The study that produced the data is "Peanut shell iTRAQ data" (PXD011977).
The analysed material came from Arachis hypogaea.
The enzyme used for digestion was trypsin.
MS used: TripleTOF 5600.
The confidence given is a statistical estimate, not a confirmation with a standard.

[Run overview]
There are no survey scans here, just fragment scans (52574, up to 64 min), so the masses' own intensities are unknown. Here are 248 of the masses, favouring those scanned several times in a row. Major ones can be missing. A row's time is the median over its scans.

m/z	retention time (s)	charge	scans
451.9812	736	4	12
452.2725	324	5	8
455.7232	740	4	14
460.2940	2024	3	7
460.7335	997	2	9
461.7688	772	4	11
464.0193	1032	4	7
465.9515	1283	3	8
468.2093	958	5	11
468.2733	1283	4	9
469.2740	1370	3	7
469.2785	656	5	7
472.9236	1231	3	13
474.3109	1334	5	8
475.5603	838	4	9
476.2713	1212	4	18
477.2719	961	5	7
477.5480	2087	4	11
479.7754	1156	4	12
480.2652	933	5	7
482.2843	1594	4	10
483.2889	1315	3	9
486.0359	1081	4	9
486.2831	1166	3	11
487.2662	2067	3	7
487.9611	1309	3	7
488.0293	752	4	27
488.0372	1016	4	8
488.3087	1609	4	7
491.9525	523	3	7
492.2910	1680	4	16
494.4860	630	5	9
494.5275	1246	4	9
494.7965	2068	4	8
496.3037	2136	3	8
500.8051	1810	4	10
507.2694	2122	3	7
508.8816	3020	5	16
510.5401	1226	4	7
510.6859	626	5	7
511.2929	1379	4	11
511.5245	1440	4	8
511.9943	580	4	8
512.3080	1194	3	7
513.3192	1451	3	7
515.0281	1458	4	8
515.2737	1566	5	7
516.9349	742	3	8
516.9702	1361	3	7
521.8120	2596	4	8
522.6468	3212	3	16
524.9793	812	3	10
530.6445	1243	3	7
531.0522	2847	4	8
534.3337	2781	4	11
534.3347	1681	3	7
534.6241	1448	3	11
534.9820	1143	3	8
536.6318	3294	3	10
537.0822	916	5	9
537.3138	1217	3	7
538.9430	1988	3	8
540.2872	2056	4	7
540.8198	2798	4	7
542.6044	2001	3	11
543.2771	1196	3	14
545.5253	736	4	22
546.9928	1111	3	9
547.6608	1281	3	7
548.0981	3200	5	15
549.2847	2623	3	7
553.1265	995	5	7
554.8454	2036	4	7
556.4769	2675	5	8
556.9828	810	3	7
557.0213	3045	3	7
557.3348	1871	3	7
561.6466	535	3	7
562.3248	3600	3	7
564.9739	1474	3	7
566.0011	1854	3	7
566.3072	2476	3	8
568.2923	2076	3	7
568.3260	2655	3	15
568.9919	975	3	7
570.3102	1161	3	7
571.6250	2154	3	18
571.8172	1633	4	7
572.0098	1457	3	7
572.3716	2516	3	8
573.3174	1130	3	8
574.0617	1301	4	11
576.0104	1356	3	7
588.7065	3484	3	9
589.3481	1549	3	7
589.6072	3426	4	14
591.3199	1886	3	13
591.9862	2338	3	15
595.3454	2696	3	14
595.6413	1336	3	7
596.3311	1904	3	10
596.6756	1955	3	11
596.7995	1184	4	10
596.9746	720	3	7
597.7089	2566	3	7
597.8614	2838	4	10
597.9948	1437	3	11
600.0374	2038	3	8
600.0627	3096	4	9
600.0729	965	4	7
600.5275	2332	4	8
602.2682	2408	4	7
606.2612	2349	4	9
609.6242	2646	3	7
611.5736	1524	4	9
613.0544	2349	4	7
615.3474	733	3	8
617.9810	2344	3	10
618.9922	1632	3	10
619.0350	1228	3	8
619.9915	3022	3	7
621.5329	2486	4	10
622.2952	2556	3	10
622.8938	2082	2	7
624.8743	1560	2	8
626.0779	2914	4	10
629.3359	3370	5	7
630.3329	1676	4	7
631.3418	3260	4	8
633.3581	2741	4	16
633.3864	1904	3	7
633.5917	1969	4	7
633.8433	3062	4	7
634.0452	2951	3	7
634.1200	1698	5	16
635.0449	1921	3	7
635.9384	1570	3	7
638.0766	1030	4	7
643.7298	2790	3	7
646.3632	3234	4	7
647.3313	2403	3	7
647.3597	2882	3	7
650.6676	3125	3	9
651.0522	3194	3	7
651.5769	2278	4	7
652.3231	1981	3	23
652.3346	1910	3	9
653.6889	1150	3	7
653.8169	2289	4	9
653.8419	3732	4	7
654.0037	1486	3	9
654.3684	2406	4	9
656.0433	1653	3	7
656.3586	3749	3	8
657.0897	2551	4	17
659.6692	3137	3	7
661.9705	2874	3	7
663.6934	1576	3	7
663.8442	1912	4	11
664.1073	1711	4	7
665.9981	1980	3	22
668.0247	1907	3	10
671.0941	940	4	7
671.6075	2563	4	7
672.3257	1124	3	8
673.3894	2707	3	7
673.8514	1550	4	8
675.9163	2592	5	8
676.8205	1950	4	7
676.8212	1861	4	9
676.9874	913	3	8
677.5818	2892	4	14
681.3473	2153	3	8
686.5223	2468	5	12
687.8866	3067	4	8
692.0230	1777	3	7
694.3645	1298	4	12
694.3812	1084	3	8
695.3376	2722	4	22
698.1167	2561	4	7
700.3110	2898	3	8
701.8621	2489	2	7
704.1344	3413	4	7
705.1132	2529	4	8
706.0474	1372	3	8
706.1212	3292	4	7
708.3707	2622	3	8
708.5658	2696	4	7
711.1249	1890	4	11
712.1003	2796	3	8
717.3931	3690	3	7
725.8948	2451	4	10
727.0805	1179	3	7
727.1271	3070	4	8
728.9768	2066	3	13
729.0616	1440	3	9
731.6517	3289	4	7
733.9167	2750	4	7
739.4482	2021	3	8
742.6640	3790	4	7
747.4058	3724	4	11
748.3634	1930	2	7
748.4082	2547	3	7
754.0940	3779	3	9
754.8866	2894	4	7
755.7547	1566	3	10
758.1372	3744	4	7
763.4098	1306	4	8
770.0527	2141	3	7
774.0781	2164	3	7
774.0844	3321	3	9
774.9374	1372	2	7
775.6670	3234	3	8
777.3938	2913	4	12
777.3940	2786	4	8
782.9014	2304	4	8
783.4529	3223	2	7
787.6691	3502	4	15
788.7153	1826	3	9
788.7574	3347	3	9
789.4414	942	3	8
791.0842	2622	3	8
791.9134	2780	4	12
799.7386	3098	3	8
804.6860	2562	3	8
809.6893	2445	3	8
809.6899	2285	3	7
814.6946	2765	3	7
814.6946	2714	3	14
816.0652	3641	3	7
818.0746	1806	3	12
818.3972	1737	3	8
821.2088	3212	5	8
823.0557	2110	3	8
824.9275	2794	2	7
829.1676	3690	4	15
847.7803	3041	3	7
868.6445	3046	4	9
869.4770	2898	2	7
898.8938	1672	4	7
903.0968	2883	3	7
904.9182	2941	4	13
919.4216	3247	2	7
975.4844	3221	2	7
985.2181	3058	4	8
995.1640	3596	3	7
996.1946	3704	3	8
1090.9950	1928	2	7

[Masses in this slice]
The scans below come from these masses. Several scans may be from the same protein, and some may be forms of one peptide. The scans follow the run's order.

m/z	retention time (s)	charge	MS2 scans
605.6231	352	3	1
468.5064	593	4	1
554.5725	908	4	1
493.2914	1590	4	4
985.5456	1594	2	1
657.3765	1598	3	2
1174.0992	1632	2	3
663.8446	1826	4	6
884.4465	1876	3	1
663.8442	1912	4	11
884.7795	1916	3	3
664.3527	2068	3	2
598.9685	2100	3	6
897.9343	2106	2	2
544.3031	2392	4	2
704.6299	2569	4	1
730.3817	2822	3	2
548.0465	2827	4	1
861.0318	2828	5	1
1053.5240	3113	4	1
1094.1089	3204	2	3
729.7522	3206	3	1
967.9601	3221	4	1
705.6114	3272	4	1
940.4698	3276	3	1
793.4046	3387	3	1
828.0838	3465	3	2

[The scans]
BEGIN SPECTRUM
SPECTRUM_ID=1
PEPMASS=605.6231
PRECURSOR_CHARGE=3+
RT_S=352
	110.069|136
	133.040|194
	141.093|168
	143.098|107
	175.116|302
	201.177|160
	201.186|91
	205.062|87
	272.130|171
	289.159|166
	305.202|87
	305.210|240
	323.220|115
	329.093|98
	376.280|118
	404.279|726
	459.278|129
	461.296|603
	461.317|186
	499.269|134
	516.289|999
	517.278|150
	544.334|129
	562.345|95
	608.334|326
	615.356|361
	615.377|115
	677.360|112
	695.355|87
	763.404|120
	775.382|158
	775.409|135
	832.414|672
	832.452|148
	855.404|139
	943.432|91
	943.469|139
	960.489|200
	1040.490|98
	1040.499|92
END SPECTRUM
Peak annotations:
175.116 y1
289.159 y2
516.289 y5
615.356 y6
775.382 y7
832.414 y8
404.279 b1
461.296 b2
608.334 b3
695.355 b4
855.404 b5
1040.490 b7
272.130 y2-NH3
499.269 y5-NH3
943.432 y9-NH3
544.334 b3-CH4SO
677.360 b4-H2O
376.280 a1
205.062 internal GM[+15.9949]
305.210 intact tag
Putative IDs:
#1 [+304.2054]-VGM[+15.9949]SC[+57.0215]QGC[+57.0215]VGAVNR 0.99
From: HMA domain-containing protein (Ahy_A02g008414, A0A445EEB0)

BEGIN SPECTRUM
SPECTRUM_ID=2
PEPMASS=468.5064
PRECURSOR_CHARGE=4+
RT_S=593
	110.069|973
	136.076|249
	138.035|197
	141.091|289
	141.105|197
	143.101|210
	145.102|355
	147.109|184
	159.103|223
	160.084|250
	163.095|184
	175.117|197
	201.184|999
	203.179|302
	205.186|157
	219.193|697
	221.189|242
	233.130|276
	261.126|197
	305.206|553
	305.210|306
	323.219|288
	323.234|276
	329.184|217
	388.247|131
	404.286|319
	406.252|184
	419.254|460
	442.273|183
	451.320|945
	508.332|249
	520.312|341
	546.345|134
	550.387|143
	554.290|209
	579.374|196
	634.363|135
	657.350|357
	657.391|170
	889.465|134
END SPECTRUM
Peak annotations:
451.320 y1
508.332 y2
406.252 b1
520.312 b2
657.350 b3
329.184 b3++
110.069 imm(H)
136.076 imm(Y)
305.210 intact tag
Putative IDs:
#1 [+304.2054]-TNHPYFSPDGK[+304.2054] 0.98
From: Dipeptidylpeptidase IV N-terminal domain-containing protein (Ahy_A08g038268, A0A445BT13)

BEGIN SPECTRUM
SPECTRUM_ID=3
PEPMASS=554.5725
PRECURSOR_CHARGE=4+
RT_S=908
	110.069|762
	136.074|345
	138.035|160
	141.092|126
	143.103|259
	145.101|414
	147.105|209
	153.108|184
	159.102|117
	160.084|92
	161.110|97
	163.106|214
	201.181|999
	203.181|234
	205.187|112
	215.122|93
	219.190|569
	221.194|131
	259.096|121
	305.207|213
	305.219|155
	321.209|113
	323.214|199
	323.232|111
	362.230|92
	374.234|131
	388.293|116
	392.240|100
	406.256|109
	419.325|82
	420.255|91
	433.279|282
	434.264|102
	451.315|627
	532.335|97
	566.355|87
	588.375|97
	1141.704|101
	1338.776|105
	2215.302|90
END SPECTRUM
Peak annotations:
451.315 y1
588.375 y2
406.256 b1
110.069 imm(H)
Putative IDs:
#1 [+304.2054]-TGEIDK[+304.2054]FDLHK[+304.2054] 0.90
From: UDP-glycosyltransferases domain-containing protein (Ahy_A10g050770, A0A445BAG5)

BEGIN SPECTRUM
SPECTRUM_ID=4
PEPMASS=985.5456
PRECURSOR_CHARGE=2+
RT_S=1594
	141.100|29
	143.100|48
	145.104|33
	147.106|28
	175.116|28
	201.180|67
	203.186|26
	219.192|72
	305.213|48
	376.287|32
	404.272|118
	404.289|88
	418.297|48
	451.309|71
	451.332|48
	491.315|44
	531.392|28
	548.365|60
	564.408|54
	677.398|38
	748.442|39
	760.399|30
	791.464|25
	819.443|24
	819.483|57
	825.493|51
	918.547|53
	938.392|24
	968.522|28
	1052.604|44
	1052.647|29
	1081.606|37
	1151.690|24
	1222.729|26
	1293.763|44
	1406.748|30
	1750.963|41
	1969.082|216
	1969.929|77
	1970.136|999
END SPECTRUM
Peak annotations:
451.332 y1
564.408 y2
1052.604 y6
1151.690 y7
1222.729 y8
1293.763 y9
404.289 b1
491.315 b2
677.398 b3
748.442 b4
819.483 b5
918.547 b6
1081.606 b7
1406.748 b10
376.287 a1
Putative IDs:
#1 [+304.2054]-VSWAAVYSTHLK[+304.2054] 0.99
From: Dipeptidylpeptidase IV N-terminal domain-containing protein (Ahy_A08g038268, A0A445BT13)

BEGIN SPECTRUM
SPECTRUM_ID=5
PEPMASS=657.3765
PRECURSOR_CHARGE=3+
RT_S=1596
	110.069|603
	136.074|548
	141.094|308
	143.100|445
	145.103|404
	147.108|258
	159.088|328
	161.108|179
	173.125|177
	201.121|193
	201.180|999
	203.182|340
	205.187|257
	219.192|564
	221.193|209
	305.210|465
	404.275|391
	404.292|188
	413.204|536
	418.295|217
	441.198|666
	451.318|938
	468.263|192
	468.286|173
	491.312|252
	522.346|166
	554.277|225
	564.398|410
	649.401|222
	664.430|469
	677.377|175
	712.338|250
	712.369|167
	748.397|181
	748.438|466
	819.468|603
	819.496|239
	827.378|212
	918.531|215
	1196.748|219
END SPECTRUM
Same neutral mass as scan 4, in a different charge state and at about the same time. Recurring here: that scan's b2, b4, b5, b6 and y2.
Peak annotations:
451.318 y1
564.398 y2
404.275 b1
491.312 b2
748.438 b4
819.468 b5
918.531 b6
649.401 a3
110.069 imm(H)
136.074 imm(Y)
305.210 intact tag
Putative IDs:
#1 [+304.2054]-VSWAAVYSTHLK[+304.2054] 0.99
From: Dipeptidylpeptidase IV N-terminal domain-containing protein (Ahy_A08g038268, A0A445BT13)

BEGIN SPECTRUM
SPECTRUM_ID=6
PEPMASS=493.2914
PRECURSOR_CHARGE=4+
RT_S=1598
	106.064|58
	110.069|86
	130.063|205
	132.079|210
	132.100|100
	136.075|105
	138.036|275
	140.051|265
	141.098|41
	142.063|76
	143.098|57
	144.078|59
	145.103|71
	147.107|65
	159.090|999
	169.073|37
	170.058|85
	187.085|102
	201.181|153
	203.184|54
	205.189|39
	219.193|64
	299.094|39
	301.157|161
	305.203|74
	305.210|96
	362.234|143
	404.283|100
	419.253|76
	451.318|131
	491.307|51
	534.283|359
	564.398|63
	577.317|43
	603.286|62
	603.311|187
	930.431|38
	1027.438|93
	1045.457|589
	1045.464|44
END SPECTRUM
The same neutral mass as scan 5, at another charge and at about the same time. Shared peaks include that scan's b1, b2, y1 and y2.
Peak annotations:
451.318 y1
564.398 y2
404.283 b1
491.307 b2
110.069 imm(H)
136.075 imm(Y)
159.090 imm(W)
305.210 intact tag
Putative IDs:
#1 [+304.2054]-VSWAAVYSTHLK[+304.2054] 0.90
From: Dipeptidylpeptidase IV N-terminal domain-containing protein (Ahy_A08g038268, A0A445BT13)

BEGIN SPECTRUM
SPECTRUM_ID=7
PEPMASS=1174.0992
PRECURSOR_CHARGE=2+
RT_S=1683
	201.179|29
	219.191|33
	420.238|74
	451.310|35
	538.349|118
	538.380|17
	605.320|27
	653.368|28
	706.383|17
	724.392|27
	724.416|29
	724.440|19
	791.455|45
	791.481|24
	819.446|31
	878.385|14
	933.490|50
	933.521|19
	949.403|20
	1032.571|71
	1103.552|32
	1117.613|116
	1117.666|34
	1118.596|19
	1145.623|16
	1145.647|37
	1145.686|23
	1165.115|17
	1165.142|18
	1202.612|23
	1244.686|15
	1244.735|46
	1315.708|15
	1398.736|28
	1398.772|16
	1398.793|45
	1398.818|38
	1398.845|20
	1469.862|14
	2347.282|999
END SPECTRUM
Peak annotations:
451.310 y1
791.455 y4
1117.613 y7
1398.793 y10
949.403 b8
Putative IDs:
#1 TAFWENEAPALPTQPENK[+304.2054] 0.65
From: HMA domain-containing protein (Ahy_A02g008414, A0A445EEB0), if the peptide is right

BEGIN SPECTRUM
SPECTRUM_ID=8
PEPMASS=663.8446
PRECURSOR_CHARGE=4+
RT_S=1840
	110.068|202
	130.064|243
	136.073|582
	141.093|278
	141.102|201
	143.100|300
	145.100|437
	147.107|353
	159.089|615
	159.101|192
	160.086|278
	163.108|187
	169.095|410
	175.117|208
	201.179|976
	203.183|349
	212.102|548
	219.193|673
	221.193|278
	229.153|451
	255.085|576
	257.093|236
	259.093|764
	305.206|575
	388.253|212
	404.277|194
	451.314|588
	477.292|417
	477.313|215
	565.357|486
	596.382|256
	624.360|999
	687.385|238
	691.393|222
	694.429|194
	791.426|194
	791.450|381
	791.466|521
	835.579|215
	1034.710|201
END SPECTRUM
Peak annotations:
451.314 y1
565.357 y2
791.450 y4
477.292 b2
624.360 b3
791.426 y12-H2O++
159.089 imm(W)
Putative IDs:
#1 [+304.2054]-TAFWENEAPALPTEPENK[+304.2054] 0.75
#2 [+304.2054]-TAFWENEAPALPTQPENK[+304.2054] via the M+1 peak 0.05
From: HMA domain-containing protein (Ahy_A02g008414, A0A445EEB0) (or a close relative), if the peptide is right

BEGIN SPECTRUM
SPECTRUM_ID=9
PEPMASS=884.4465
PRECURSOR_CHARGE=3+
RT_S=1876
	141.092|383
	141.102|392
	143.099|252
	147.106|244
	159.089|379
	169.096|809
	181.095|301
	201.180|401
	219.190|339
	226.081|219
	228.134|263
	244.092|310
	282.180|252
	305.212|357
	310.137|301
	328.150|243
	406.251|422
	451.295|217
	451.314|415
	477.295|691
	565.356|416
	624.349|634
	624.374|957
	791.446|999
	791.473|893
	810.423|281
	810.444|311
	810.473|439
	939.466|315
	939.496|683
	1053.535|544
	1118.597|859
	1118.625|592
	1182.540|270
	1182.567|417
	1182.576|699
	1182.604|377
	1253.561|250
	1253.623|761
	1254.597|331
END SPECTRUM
Peak annotations:
451.314 y1
565.356 y2
791.446 y4
477.295 b2
624.374 b3
810.444 b4
939.496 b5
1053.535 b6
1182.576 b7
1253.623 b8
282.180 internal PAL
159.089 imm(W)
305.212 intact tag
Putative IDs:
#1 [+304.2054]-TAFWENEAPALPTQPENK[+304.2054] 0.99
From: HMA domain-containing protein (Ahy_A02g008414, A0A445EEB0)

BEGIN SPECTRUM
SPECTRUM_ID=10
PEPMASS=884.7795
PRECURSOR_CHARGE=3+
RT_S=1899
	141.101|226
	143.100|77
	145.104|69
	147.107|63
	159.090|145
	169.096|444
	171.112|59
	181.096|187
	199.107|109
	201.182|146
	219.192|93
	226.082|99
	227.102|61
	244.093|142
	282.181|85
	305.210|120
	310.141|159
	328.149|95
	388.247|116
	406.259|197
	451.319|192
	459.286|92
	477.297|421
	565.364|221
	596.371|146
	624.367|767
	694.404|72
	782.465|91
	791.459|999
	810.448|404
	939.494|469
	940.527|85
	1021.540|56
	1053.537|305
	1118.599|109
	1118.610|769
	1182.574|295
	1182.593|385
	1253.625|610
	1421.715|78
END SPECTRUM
Peak annotations:
451.319 y1
565.364 y2
694.404 y3
791.459 y4
1021.540 y6
1118.599 y7
406.259 b1
477.297 b2
624.367 b3
810.448 b4
939.494 b5
1053.537 b6
1182.574 b7
1253.625 b8
1421.715 b10
459.286 b2-H2O
596.371 a3
141.101 internal AP-CO
169.096 internal AP
171.112 internal PT-CO
181.096 internal PT-H2O
199.107 internal PT
226.082 internal EN-H2O
227.102 internal EP
244.093 internal EN
282.181 internal PAL
310.141 internal PTE-H2O
328.149 internal PTE
159.090 imm(W)
Putative IDs:
#1 [+304.2054]-TAFWENEAPALPTEPENK[+304.2054] 0.99
From: HMA domain-containing protein (Ahy_A02g008414, A0A445EEB0) (or a close relative)

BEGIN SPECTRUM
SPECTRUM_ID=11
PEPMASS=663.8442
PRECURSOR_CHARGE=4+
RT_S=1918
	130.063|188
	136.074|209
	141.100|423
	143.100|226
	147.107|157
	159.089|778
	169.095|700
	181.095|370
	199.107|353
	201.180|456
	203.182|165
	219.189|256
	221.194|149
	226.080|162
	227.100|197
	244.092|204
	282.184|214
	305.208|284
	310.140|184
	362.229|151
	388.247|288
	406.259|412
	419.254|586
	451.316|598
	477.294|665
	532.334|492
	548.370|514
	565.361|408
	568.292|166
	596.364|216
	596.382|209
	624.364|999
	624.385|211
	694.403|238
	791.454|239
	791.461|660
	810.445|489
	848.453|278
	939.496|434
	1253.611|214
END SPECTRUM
Same neutral mass as scan 10, at another charge and at about the same time. Recurring here: scan 10's b3, b4, b5, b8, y1, y2, y3 and y4.
Peak annotations:
451.316 y1
565.361 y2
694.403 y3
791.454 y4
406.259 b1
477.294 b2
624.364 b3
810.445 b4
939.496 b5
1253.611 b8
848.453 y13-H2O++
596.364 a3
169.095 internal AP
181.095 internal PT-H2O
199.107 internal PT
226.080 internal EN-H2O
227.100 internal EP
244.092 internal EN
159.089 imm(W)
Putative IDs:
#1 [+304.2054]-TAFWENEAPALPTEPENK[+304.2054] 0.95
#2 [+304.2054]-TAFWENEAPALPTQPENK[+304.2054] via the M+1 peak 0.05
More than one peptide fits the precursor and some of the fragments.
From: HMA domain-containing protein (Ahy_A02g008414, A0A445EEB0) (or a close relative)

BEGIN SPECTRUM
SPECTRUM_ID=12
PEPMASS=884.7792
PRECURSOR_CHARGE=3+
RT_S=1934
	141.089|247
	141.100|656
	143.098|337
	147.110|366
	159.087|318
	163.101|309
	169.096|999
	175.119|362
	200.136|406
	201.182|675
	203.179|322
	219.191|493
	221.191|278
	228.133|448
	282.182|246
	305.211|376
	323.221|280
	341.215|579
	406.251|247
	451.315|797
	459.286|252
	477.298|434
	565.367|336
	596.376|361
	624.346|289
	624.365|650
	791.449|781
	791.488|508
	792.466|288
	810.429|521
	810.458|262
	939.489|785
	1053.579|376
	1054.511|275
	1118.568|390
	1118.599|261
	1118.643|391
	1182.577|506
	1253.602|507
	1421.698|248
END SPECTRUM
The same precursor as scan 10. Shared peaks include scan 10's b5, b7, b8, b10, y1, y2, y4 and y7.
Peak annotations:
451.315 y1
565.367 y2
791.449 y4
1118.599 y7
477.298 b2
624.365 b3
810.458 b4
939.489 b5
1182.577 b7
1253.602 b8
1421.698 b10
459.286 b2-H2O
596.376 a3
282.182 internal PAL
305.211 intact tag
Putative IDs:
#1 [+304.2054]-TAFWENEAPALPTEPENK[+304.2054] 0.99
From: HMA domain-containing protein (Ahy_A02g008414, A0A445EEB0) (or a close relative)

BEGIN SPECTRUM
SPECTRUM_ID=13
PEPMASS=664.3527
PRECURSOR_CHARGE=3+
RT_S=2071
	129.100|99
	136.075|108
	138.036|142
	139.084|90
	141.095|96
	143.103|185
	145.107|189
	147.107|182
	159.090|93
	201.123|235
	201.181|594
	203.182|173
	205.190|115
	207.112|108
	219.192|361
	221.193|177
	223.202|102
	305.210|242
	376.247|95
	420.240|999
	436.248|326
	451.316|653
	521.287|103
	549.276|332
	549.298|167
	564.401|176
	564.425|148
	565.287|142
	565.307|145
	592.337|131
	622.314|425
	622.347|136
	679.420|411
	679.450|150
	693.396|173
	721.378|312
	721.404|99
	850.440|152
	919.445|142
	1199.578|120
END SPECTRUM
Peak annotations:
451.316 y1
564.401 y2
679.420 y3
436.248 b1
565.287 b2
622.314 b3
721.378 b4
850.440 b5
1199.578 b8
919.445 b6-H2O
305.210 intact tag
Putative IDs:
#1 [+304.2054]-MEGVESFDIN[+0.9840]LK[+304.2054] 0.85
#2 [+304.2054]-MEGVESFDINLK[+304.2054] via the M+1 peak 0.10
The extra dalton could be deamidation or an isotope peak.
From: HMA domain-containing protein (Ahy_A02g008414, A0A445EEB0)

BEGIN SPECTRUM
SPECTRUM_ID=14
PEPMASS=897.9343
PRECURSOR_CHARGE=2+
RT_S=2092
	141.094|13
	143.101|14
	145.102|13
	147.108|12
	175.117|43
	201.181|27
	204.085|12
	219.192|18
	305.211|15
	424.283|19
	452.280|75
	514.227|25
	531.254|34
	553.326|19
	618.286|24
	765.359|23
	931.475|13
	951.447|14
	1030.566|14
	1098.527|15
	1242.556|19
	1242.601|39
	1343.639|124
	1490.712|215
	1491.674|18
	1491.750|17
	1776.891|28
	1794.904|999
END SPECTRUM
Peak annotations:
175.117 y1
531.254 y5
618.286 y6
765.359 y7
951.447 y9
1098.527 y10
1242.556 y12
1343.639 y13
452.280 b1
553.326 b2
931.475 b6
1030.566 b7
514.227 y5-NH3
424.283 a1
1794.904 parent
305.211 intact tag
Putative IDs:
#1 [+304.2054]-FTGSFSVFSPSGDR 0.99
From: Dipeptidylpeptidase IV N-terminal domain-containing protein (Ahy_A08g038268, A0A445BT13)

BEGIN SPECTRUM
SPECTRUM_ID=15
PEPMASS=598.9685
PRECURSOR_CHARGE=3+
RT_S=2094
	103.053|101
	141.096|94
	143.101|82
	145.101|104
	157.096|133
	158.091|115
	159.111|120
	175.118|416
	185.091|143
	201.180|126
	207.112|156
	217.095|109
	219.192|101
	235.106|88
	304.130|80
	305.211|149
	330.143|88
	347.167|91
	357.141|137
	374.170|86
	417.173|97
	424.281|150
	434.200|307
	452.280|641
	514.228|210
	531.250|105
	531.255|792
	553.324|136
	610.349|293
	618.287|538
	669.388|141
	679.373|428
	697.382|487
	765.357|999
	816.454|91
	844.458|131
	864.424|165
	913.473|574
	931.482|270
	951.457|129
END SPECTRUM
The same neutral mass as scan 14, in a different charge state and at about the same time. The peaks in common include that scan's b1, b2, b6, y1, y5, y6, y7 and y9.
Peak annotations:
175.118 y1
347.167 y3
434.200 y4
531.250 y5
618.287 y6
765.357 y7
864.424 y8
951.457 y9
452.280 b1
553.324 b2
610.349 b3
697.382 b4
844.458 b5
931.482 b6
158.091 y1-NH3
330.143 y3-NH3
417.173 y4-NH3
514.228 y5-NH3
374.170 y7-H2O++
679.373 b4-H2O
913.473 b6-H2O
424.281 a1
669.388 a4
816.454 a5
157.096 internal SP-CO
185.091 internal SP
207.112 internal SF-CO
235.106 internal SF
357.141 internal PSGD
305.211 intact tag
Putative IDs:
#1 [+304.2054]-FTGSFSVFSPSGDR 0.99
From: Dipeptidylpeptidase IV N-terminal domain-containing protein (Ahy_A08g038268, A0A445BT13)

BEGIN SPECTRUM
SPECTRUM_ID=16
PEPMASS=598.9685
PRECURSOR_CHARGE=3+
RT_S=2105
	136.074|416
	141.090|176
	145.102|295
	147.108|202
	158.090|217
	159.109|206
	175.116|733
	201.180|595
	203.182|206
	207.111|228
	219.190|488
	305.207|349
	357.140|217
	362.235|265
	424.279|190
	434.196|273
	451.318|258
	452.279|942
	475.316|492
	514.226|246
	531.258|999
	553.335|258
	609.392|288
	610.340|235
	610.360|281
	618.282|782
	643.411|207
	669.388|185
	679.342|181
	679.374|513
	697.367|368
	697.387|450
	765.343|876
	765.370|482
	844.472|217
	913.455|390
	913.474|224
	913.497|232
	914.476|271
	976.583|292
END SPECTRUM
Same precursor as scan 15 and at about the same time. Shared peaks include scan 15's b2, b3, b4, y1, y4, y5, y6 and y7.
Peak annotations:
175.116 y1
434.196 y4
531.258 y5
618.282 y6
765.343 y7
452.279 b1
553.335 b2
610.360 b3
697.387 b4
158.090 y1-NH3
514.226 y5-NH3
679.374 b4-H2O
913.474 b6-H2O
424.279 a1
669.388 a4
357.140 internal PSGD
Putative IDs:
#1 [+304.2054]-FTGSFSVFSPSGDR 0.99
From: Dipeptidylpeptidase IV N-terminal domain-containing protein (Ahy_A08g038268, A0A445BT13)

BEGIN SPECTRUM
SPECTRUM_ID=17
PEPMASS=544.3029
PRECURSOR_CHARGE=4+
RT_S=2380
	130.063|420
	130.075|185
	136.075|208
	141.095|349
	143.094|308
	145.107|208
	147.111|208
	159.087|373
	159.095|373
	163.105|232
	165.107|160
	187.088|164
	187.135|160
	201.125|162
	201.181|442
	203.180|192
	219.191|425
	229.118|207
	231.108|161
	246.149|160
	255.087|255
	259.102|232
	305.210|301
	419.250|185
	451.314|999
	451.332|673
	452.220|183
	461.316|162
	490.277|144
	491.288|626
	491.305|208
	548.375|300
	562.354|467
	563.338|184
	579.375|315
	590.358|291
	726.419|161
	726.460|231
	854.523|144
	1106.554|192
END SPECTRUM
Peak annotations:
451.314 y1
579.375 y2
491.288 b1
590.358 b2
1106.554 b7
562.354 y2-NH3
305.210 intact tag
Putative IDs:
#1 [+304.2054]-WVGGTWDLTQFQK[+304.2054] 0.90
From: Lil3 protein (Ahy_Scaffold1g107066, A0A444WUB3)

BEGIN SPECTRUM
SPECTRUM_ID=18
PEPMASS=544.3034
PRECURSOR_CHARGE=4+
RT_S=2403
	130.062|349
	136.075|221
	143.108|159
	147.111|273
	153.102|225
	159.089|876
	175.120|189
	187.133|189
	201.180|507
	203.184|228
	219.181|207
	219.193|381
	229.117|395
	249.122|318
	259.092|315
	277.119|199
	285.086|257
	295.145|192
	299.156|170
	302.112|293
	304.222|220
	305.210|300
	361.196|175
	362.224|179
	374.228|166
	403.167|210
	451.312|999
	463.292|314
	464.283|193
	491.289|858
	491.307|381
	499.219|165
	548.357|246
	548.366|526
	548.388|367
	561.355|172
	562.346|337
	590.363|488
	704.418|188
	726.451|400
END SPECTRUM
Same precursor as scan 17 and at about the same time. Shared peaks include that scan's b1, b2 and y1.
Peak annotations:
451.312 y1
726.451 y3
491.289 b1
590.363 b2
562.346 y2-NH3
463.292 a1
Putative IDs:
#1 [+304.2054]-WVGGTWDLTQFQK[+304.2054] 0.90
From: Lil3 protein (Ahy_Scaffold1g107066, A0A444WUB3)

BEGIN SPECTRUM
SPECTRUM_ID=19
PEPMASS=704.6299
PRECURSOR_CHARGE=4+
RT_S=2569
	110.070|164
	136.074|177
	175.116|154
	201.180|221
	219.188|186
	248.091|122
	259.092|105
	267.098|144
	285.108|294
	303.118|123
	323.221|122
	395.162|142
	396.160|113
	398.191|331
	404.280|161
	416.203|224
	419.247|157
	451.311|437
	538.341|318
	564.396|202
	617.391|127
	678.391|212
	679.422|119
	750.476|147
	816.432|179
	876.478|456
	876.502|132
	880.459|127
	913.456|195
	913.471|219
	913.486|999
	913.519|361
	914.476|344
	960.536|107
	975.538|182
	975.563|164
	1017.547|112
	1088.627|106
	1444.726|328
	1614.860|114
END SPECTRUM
Peak annotations:
175.116 y1
678.391 y6
880.459 y8
1444.726 y14
876.478 b6
975.538 b7
1088.627 b8
110.070 imm(H)
Putative IDs:
#1 [+304.2054]-NITAGDVLIGLPSSGVHSN[+0.9840]GFSLVR 0.85
From: phosphoribosylformylglycinamidine cyclo-ligase (Ahy_B03g063715, A0A444ZXS9)

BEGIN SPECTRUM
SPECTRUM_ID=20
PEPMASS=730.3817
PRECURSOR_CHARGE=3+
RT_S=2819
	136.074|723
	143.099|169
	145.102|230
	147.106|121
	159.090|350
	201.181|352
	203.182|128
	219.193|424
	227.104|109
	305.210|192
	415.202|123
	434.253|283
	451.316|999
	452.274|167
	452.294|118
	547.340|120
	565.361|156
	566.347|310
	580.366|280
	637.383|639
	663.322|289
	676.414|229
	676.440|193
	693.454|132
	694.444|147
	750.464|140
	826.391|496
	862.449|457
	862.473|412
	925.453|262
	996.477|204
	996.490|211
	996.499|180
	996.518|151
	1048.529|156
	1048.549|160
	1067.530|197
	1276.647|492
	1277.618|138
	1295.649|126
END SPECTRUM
Peak annotations:
451.316 y1
566.347 y2
637.383 y3
750.464 y4
434.253 b1
547.340 b2
862.449 b5
1048.529 b6
1276.647 b8
136.074 imm(Y)
159.090 imm(W)
Putative IDs:
#1 [+304.2054]-ELEGEWLDYIADK[+304.2054] 0.99
From: UDP-glycosyltransferases domain-containing protein (Ahy_A10g050770, A0A445BAG5)
Probable co-eluting peptide: [+304.2054]-DENYVAALDVVLEK[+304.2054] [z=3] - y2 580.366, b3 663.322, b4 826.391, b5 925.453, b6 996.499, b7 1067.530, b9 1295.649

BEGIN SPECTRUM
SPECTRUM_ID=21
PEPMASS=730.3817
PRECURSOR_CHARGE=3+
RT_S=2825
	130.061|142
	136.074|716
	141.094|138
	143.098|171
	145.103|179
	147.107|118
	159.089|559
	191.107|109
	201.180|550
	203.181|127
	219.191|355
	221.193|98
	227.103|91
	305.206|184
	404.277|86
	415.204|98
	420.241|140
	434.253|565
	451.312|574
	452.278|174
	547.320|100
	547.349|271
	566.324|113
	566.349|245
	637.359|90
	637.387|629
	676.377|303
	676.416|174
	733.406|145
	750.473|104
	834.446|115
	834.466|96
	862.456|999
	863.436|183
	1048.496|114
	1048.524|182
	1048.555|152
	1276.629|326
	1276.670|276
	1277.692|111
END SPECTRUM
Same precursor as scan 20 and at about the same time. Shared peaks include scan 20's b2, b5, b6, b8, y1, y2, y3 and y4.
Peak annotations:
451.312 y1
566.349 y2
637.387 y3
750.473 y4
434.253 b1
547.349 b2
676.377 b3
733.406 b4
862.456 b5
1048.524 b6
1276.629 b8
136.074 imm(Y)
Putative IDs:
#1 [+304.2054]-ELEGEWLDYIADK[+304.2054] 0.99
From: UDP-glycosyltransferases domain-containing protein (Ahy_A10g050770, A0A445BAG5)

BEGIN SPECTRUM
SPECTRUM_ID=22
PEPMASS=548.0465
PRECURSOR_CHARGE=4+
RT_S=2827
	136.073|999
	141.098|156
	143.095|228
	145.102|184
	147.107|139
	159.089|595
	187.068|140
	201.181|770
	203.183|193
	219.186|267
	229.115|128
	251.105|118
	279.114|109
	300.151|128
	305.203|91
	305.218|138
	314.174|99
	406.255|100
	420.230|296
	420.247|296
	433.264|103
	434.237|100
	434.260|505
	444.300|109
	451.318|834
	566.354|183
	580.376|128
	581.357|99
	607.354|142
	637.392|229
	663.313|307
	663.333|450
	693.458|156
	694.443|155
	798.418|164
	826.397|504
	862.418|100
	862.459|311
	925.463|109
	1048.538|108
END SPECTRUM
The same neutral mass as scan 20, in a different charge state and at about the same time. Shared peaks include scan 20's b1, b5, b6, y2 and y3.
Peak annotations:
566.354 y2
637.392 y3
434.260 b1
862.459 b5
1048.538 b6
305.218 intact tag
Putative IDs:
#1 [+304.2054]-ELEGEWLDYIADK[+304.2054] 0.99
From: UDP-glycosyltransferases domain-containing protein (Ahy_A10g050770, A0A445BAG5)
Probable co-eluting peptide: [+304.2054]-DENYVAALDVVLEK[+304.2054] [z=4] - b3 663.333, y3 693.458, b4 826.397, b5 925.463

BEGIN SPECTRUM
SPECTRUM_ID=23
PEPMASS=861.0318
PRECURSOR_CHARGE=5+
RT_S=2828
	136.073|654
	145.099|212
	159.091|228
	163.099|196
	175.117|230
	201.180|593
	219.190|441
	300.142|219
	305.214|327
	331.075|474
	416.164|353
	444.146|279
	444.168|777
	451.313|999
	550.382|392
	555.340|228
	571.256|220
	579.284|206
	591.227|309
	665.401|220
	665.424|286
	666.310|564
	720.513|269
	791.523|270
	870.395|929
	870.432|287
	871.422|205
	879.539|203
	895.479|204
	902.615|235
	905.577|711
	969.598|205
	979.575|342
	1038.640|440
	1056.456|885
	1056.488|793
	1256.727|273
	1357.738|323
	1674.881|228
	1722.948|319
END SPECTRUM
Peak annotations:
175.117 y1
579.284 y5
666.310 y6
870.395 y8
1056.456 y10
870.432 y24+++
1038.640 b4
555.340 b5++
1256.727 b6
1357.738 b7
895.479 b19+++
1674.881 b10-H2O
136.073 imm(Y)
159.091 imm(W)
305.214 intact tag
Putative IDs:
#1 [+304.2054]-K[+304.2054]VSDAM[+15.9949]TFSTAWDPVRPGIIYTALGEGFSSESTR 0.90
From: Dipeptidylpeptidase IV N-terminal domain-containing protein (Ahy_A08g038268, A0A445BT13)

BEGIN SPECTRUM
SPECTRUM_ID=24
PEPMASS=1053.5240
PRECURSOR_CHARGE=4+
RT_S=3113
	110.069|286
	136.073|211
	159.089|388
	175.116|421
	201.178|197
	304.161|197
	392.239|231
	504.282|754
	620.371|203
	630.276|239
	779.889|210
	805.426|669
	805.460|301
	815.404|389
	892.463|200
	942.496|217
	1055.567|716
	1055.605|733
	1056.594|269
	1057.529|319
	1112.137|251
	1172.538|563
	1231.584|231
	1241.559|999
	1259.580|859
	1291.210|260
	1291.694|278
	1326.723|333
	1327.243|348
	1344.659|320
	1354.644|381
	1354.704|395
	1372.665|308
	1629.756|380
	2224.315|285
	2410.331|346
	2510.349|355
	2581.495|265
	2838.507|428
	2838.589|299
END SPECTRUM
Peak annotations:
175.116 y1
504.282 y4
1055.567 y20++
1112.137 y21++
2510.349 y23
1291.210 y24++
1326.723 y25++
2838.507 y26
392.239 b1
805.426 b5
942.496 b6
1057.529 b7
1172.538 b8
1259.580 b9
1372.665 b10
779.889 b11++
1629.756 b12
815.404 b12++
1241.559 b9-H2O
1354.644 b10-H2O
1231.584 a9
110.069 imm(H)
Putative IDs:
#1 [+304.2054]-SVENAHDDSIWAATWLPSTASRPPLLLTGSLDETVR via the M+1 peak 0.40
From: Uncharacterized protein (Ahy_Scaffold8g108541, A0A444WP08), if the peptide is right

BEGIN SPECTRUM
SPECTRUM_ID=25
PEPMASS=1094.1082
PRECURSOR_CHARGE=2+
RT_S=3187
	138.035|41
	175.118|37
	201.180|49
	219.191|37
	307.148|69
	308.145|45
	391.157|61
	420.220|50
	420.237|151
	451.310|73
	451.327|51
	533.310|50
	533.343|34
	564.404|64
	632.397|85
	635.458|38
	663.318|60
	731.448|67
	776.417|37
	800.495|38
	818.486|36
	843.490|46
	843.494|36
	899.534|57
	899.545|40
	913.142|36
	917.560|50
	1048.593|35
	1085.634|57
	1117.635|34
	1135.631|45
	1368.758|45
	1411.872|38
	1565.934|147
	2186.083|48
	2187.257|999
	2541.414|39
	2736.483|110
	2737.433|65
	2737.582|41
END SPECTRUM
Peak annotations:
175.118 y1
1411.872 y13
420.237 b1
663.318 b3
776.417 b4
818.486 y15-H2O++
1085.634 parent-NH3++
2187.257 parent
Putative IDs:
#1 [+304.2054]-DNELSVSLLNIQVGLIR 0.90
From: tRNA-binding domain-containing protein (Ahy_A10g048788, A0A445B5W2)

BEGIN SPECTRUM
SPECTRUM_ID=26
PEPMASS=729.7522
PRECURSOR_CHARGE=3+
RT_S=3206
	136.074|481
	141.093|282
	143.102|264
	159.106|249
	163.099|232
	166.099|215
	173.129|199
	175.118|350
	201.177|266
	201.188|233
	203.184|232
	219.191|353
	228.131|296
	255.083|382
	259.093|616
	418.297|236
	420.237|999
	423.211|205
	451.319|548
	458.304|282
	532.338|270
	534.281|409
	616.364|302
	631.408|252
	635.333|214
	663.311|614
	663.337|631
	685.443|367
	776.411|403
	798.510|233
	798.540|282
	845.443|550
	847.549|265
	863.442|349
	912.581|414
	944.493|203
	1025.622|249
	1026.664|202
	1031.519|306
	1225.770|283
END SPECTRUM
Same neutral mass as scan 25, in a different charge state and at about the same time. The peaks in common include scan 25's b1, b4 and y1.
Peak annotations:
175.118 y1
458.304 y4
685.443 y6
798.510 y7
1225.770 y11
420.237 b1
534.281 b2
663.337 b3
776.411 b4
863.442 b5
845.443 b5-H2O
944.493 b6-H2O
1031.519 b7-H2O
635.333 a3
Putative IDs:
#1 [+304.2054]-DNELSVSLLNIQVGLIR 0.99
From: tRNA-binding domain-containing protein (Ahy_A10g048788, A0A445B5W2)

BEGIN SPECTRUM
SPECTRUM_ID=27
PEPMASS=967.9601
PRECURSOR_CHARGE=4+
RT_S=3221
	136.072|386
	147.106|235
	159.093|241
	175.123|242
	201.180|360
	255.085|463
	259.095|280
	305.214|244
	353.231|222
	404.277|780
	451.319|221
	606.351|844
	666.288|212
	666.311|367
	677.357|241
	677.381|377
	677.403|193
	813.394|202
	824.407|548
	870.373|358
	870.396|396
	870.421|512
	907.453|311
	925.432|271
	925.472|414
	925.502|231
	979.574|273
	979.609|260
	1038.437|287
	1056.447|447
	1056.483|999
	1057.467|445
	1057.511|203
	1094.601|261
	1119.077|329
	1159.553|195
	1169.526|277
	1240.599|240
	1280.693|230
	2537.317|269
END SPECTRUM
Relative to scan 23, this peptide measures about 432.31 Da lighter. The peaks in common include scan 23's y6, y8, y10 and y24+++. Shifted by that mass: that scan's b6 to 824.407 (b5 here).
Peak annotations:
666.311 y6
870.396 y8
1056.447 y10
1169.526 y11
1240.599 y12
1119.077 y21++
870.421 y24+++
404.277 b1
606.351 b3
677.381 b4
824.407 b5
925.472 b6
1159.553 b8
1038.437 y10-H2O
907.453 b6-H2O
353.231 internal PVR
159.093 imm(W)
305.214 intact tag
Putative IDs:
#1 [+304.2054]-VSDAM[+15.9949]TFSTAWDPVRPGIIYTALGEGFSSESTR 0.90
From: Dipeptidylpeptidase IV N-terminal domain-containing protein (Ahy_A08g038268, A0A445BT13)

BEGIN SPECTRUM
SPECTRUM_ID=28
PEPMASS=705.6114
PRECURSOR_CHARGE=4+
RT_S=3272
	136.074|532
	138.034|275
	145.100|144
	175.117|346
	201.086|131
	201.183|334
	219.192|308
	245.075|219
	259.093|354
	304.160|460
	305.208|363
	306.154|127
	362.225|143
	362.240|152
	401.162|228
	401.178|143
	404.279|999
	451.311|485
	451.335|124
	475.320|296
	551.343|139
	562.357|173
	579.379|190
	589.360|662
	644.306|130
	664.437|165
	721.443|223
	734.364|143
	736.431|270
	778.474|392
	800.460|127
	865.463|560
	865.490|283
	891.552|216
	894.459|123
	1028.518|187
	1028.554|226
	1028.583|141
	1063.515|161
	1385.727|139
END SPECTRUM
Peak annotations:
451.311 y1
579.379 y2
721.443 y4
404.279 b1
475.320 b2
589.360 b3
736.431 b4
865.463 b5
1028.518 b6
562.357 y2-NH3
201.086 internal EA
245.075 internal DE
259.093 internal EE
401.162 internal AAEE
136.074 imm(Y)
Putative IDs:
#1 [+304.2054]-VANFEYIDEIEAAAEEAAQK[+304.2054] 0.90
From: CHD3-type chromatin-remodeling factor PICKLE (Ahy_B10g104574, A0A444X676)

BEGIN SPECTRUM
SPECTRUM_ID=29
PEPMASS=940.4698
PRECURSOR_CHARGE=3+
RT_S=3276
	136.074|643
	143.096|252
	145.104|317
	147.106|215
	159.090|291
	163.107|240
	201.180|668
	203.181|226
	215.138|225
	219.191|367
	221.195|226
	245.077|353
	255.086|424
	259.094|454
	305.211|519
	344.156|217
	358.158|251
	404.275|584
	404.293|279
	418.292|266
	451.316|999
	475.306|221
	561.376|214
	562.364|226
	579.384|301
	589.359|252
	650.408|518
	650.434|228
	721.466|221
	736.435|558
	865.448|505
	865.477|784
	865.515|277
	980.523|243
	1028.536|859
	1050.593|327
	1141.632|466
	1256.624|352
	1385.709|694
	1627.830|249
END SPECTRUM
Same neutral mass as scan 28, in a different charge state and at about the same time. The peaks in common include that scan's b1, b3, b4, b5, b6, y1 and y2.
Peak annotations:
451.316 y1
579.384 y2
650.408 y3
721.466 y4
1050.593 y7
404.275 b1
589.359 b3
736.435 b4
865.477 b5
1028.536 b6
1141.632 b7
1256.624 b8
1385.709 b9
1627.830 b11
562.364 y2-NH3
561.376 a3
245.077 internal DE
259.094 internal EE
136.074 imm(Y)
Putative IDs:
#1 [+304.2054]-VANFEYIDEIEAAAEEAAQK[+304.2054] 0.99
From: CHD3-type chromatin-remodeling factor PICKLE (Ahy_B10g104574, A0A444X676)

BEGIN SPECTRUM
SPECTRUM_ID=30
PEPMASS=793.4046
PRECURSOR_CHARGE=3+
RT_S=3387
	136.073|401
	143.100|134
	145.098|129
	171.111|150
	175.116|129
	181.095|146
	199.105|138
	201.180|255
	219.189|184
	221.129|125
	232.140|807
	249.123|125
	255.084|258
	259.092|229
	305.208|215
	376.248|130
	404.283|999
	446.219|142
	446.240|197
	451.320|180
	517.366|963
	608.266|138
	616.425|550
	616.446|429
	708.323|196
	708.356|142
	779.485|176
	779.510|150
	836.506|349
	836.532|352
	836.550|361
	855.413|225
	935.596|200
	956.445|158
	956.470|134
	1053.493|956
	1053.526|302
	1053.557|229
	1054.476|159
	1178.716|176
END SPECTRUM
Peak annotations:
175.116 y1
232.140 y2
446.240 y4
708.323 y6
855.413 y7
956.445 y8
1053.493 y9
404.283 b1
517.366 b2
616.425 b3
779.485 b4
836.506 b5
935.596 b6
221.129 internal TF-CO
249.123 internal TF
608.266 internal PTFFD
136.073 imm(Y)
Putative IDs:
#1 [+304.2054]-VLVYGVEGGFPTFFDVDGR 0.99
From: SUI1 domain-containing protein (Ahy_A08g040719, A0A445C052)

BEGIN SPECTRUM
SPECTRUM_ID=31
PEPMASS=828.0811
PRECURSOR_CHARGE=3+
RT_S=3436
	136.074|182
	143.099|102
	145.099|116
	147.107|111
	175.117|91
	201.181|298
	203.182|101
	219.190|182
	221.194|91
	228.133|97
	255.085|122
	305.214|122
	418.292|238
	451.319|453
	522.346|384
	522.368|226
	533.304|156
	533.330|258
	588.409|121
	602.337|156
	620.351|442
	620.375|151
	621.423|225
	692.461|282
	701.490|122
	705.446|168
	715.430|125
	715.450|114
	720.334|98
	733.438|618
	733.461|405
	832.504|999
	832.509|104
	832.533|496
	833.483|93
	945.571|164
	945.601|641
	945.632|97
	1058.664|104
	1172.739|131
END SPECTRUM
Peak annotations:
175.117 y1
720.334 y6
418.292 b1
588.409 b3
701.490 b4
136.074 imm(Y)
305.214 intact tag
Putative IDs:
#1 [+304.2054]-LAVLVADYMGGPVGDPESMTR 0.45
From: non-specific serine/threonine protein kinase (Ahy_B05g075294, A0A444Z0Y3), if the peptide is right
Probable co-eluting peptide: [+304.2054]-LDSLVIIGGVTSNTDAAQLAETFAVAK[+304.2054] [z=4] - y1 451.319, b3 620.351, y3 621.423, y4 692.461, b4 733.438, b5 832.509

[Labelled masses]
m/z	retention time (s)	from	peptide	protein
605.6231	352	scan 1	[+304.2054]-VGM[+15.9949]SC[+57.0215]QGC[+57.0215]VGAVNR	HMA domain-containing protein (A0A445EEB0)
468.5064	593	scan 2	[+304.2054]-TNHPYFSPDGK[+304.2054]	Dipeptidylpeptidase IV N-terminal domain-containing protein (A0A445BT13)
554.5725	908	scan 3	[+304.2054]-TGEIDK[+304.2054]FDLHK[+304.2054]	UDP-glycosyltransferases domain-containing protein (A0A445BAG5)
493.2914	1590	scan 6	[+304.2054]-VSWAAVYSTHLK[+304.2054]	Dipeptidylpeptidase IV N-terminal domain-containing protein (A0A445BT13)
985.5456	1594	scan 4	[+304.2054]-VSWAAVYSTHLK[+304.2054]	Dipeptidylpeptidase IV N-terminal domain-containing protein (A0A445BT13)
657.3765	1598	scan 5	[+304.2054]-VSWAAVYSTHLK[+304.2054]	Dipeptidylpeptidase IV N-terminal domain-containing protein (A0A445BT13)
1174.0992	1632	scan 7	TAFWENEAPALPTQPENK[+304.2054] (uncertain)	HMA domain-containing protein (A0A445EEB0), if the peptide is right
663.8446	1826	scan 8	[+304.2054]-TAFWENEAPALPTEPENK[+304.2054] (uncertain)	HMA domain-containing protein (A0A445EEB0) (or a close relative), if the peptide is right
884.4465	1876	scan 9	[+304.2054]-TAFWENEAPALPTQPENK[+304.2054]	HMA domain-containing protein (A0A445EEB0)
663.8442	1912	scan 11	[+304.2054]-TAFWENEAPALPTEPENK[+304.2054]	HMA domain-containing protein (A0A445EEB0) (or a close relative)
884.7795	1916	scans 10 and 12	[+304.2054]-TAFWENEAPALPTEPENK[+304.2054]	HMA domain-containing protein (A0A445EEB0) (or a close relative)
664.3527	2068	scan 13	[+304.2054]-MEGVESFDIN[+0.9840]LK[+304.2054]	HMA domain-containing protein (A0A445EEB0)
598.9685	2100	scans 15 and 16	[+304.2054]-FTGSFSVFSPSGDR	Dipeptidylpeptidase IV N-terminal domain-containing protein (A0A445BT13)
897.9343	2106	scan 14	[+304.2054]-FTGSFSVFSPSGDR	Dipeptidylpeptidase IV N-terminal domain-containing protein (A0A445BT13)
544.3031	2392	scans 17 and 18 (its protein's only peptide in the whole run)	[+304.2054]-WVGGTWDLTQFQK[+304.2054]	Lil3 protein (A0A444WUB3) (rests on one peptide)
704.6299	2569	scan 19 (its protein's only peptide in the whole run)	[+304.2054]-NITAGDVLIGLPSSGVHSN[+0.9840]GFSLVR	phosphoribosylformylglycinamidine cyclo-ligase (A0A444ZXS9) (rests on one peptide)
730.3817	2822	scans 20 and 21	[+304.2054]-ELEGEWLDYIADK[+304.2054]	UDP-glycosyltransferases domain-containing protein (A0A445BAG5)
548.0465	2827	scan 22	[+304.2054]-ELEGEWLDYIADK[+304.2054]	UDP-glycosyltransferases domain-containing protein (A0A445BAG5)
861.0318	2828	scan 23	[+304.2054]-K[+304.2054]VSDAM[+15.9949]TFSTAWDPVRPGIIYTALGEGFSSESTR	Dipeptidylpeptidase IV N-terminal domain-containing protein (A0A445BT13)
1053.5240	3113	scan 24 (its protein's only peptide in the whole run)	[+304.2054]-SVENAHDDSIWAATWLPSTASRPPLLLTGSLDETVR via the M+1 peak (only a guess)	Uncharacterized protein (A0A444WP08), if the peptide is right (rests on one peptide)
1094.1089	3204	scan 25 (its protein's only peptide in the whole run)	[+304.2054]-DNELSVSLLNIQVGLIR	tRNA-binding domain-containing protein (A0A445B5W2) (rests on one peptide)
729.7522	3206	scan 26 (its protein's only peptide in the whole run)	[+304.2054]-DNELSVSLLNIQVGLIR	tRNA-binding domain-containing protein (A0A445B5W2) (rests on one peptide)
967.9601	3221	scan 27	[+304.2054]-VSDAM[+15.9949]TFSTAWDPVRPGIIYTALGEGFSSESTR	Dipeptidylpeptidase IV N-terminal domain-containing protein (A0A445BT13)
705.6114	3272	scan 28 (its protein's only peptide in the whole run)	[+304.2054]-VANFEYIDEIEAAAEEAAQK[+304.2054]	CHD3-type chromatin-remodeling factor PICKLE (A0A444X676) (rests on one peptide)
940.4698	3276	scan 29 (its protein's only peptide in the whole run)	[+304.2054]-VANFEYIDEIEAAAEEAAQK[+304.2054]	CHD3-type chromatin-remodeling factor PICKLE (A0A444X676) (rests on one peptide)
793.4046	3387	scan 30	[+304.2054]-VLVYGVEGGFPTFFDVDGR	SUI1 domain-containing protein (A0A445C052)
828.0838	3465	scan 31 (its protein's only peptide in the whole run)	[+304.2054]-LAVLVADYMGGPVGDPESMTR (only a guess)	non-specific serine/threonine protein kinase (A0A444Z0Y3), if the peptide is right (rests on one peptide)

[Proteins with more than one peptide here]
- Scans 1, 9, 10, 11, 12 and 13: 4 peptides of HMA domain-containing protein (Ahy_A02g008414, A0A445EEB0). These scans cover residues 10-23, 28-39 and 65-82 of its 121 residues. 1 of the peptides could also come from a close relative. Scans 7 and 8 may belong here too.
- Scans 2, 4, 5, 6, 14, 15, 16, 23 and 27: 5 peptides of Dipeptidylpeptidase IV N-terminal domain-containing protein (Ahy_A08g038268, A0A445BT13). These scans cover residues 181-192, 406-419, 440-473 and 595-605 of its 703 residues.
- Scans 3, 20, 21 and 22: 2 peptides of UDP-glycosyltransferases domain-containing protein (Ahy_A10g050770, A0A445BAG5). These scans cover residues 609-619 and 634-646 of its 877 residues.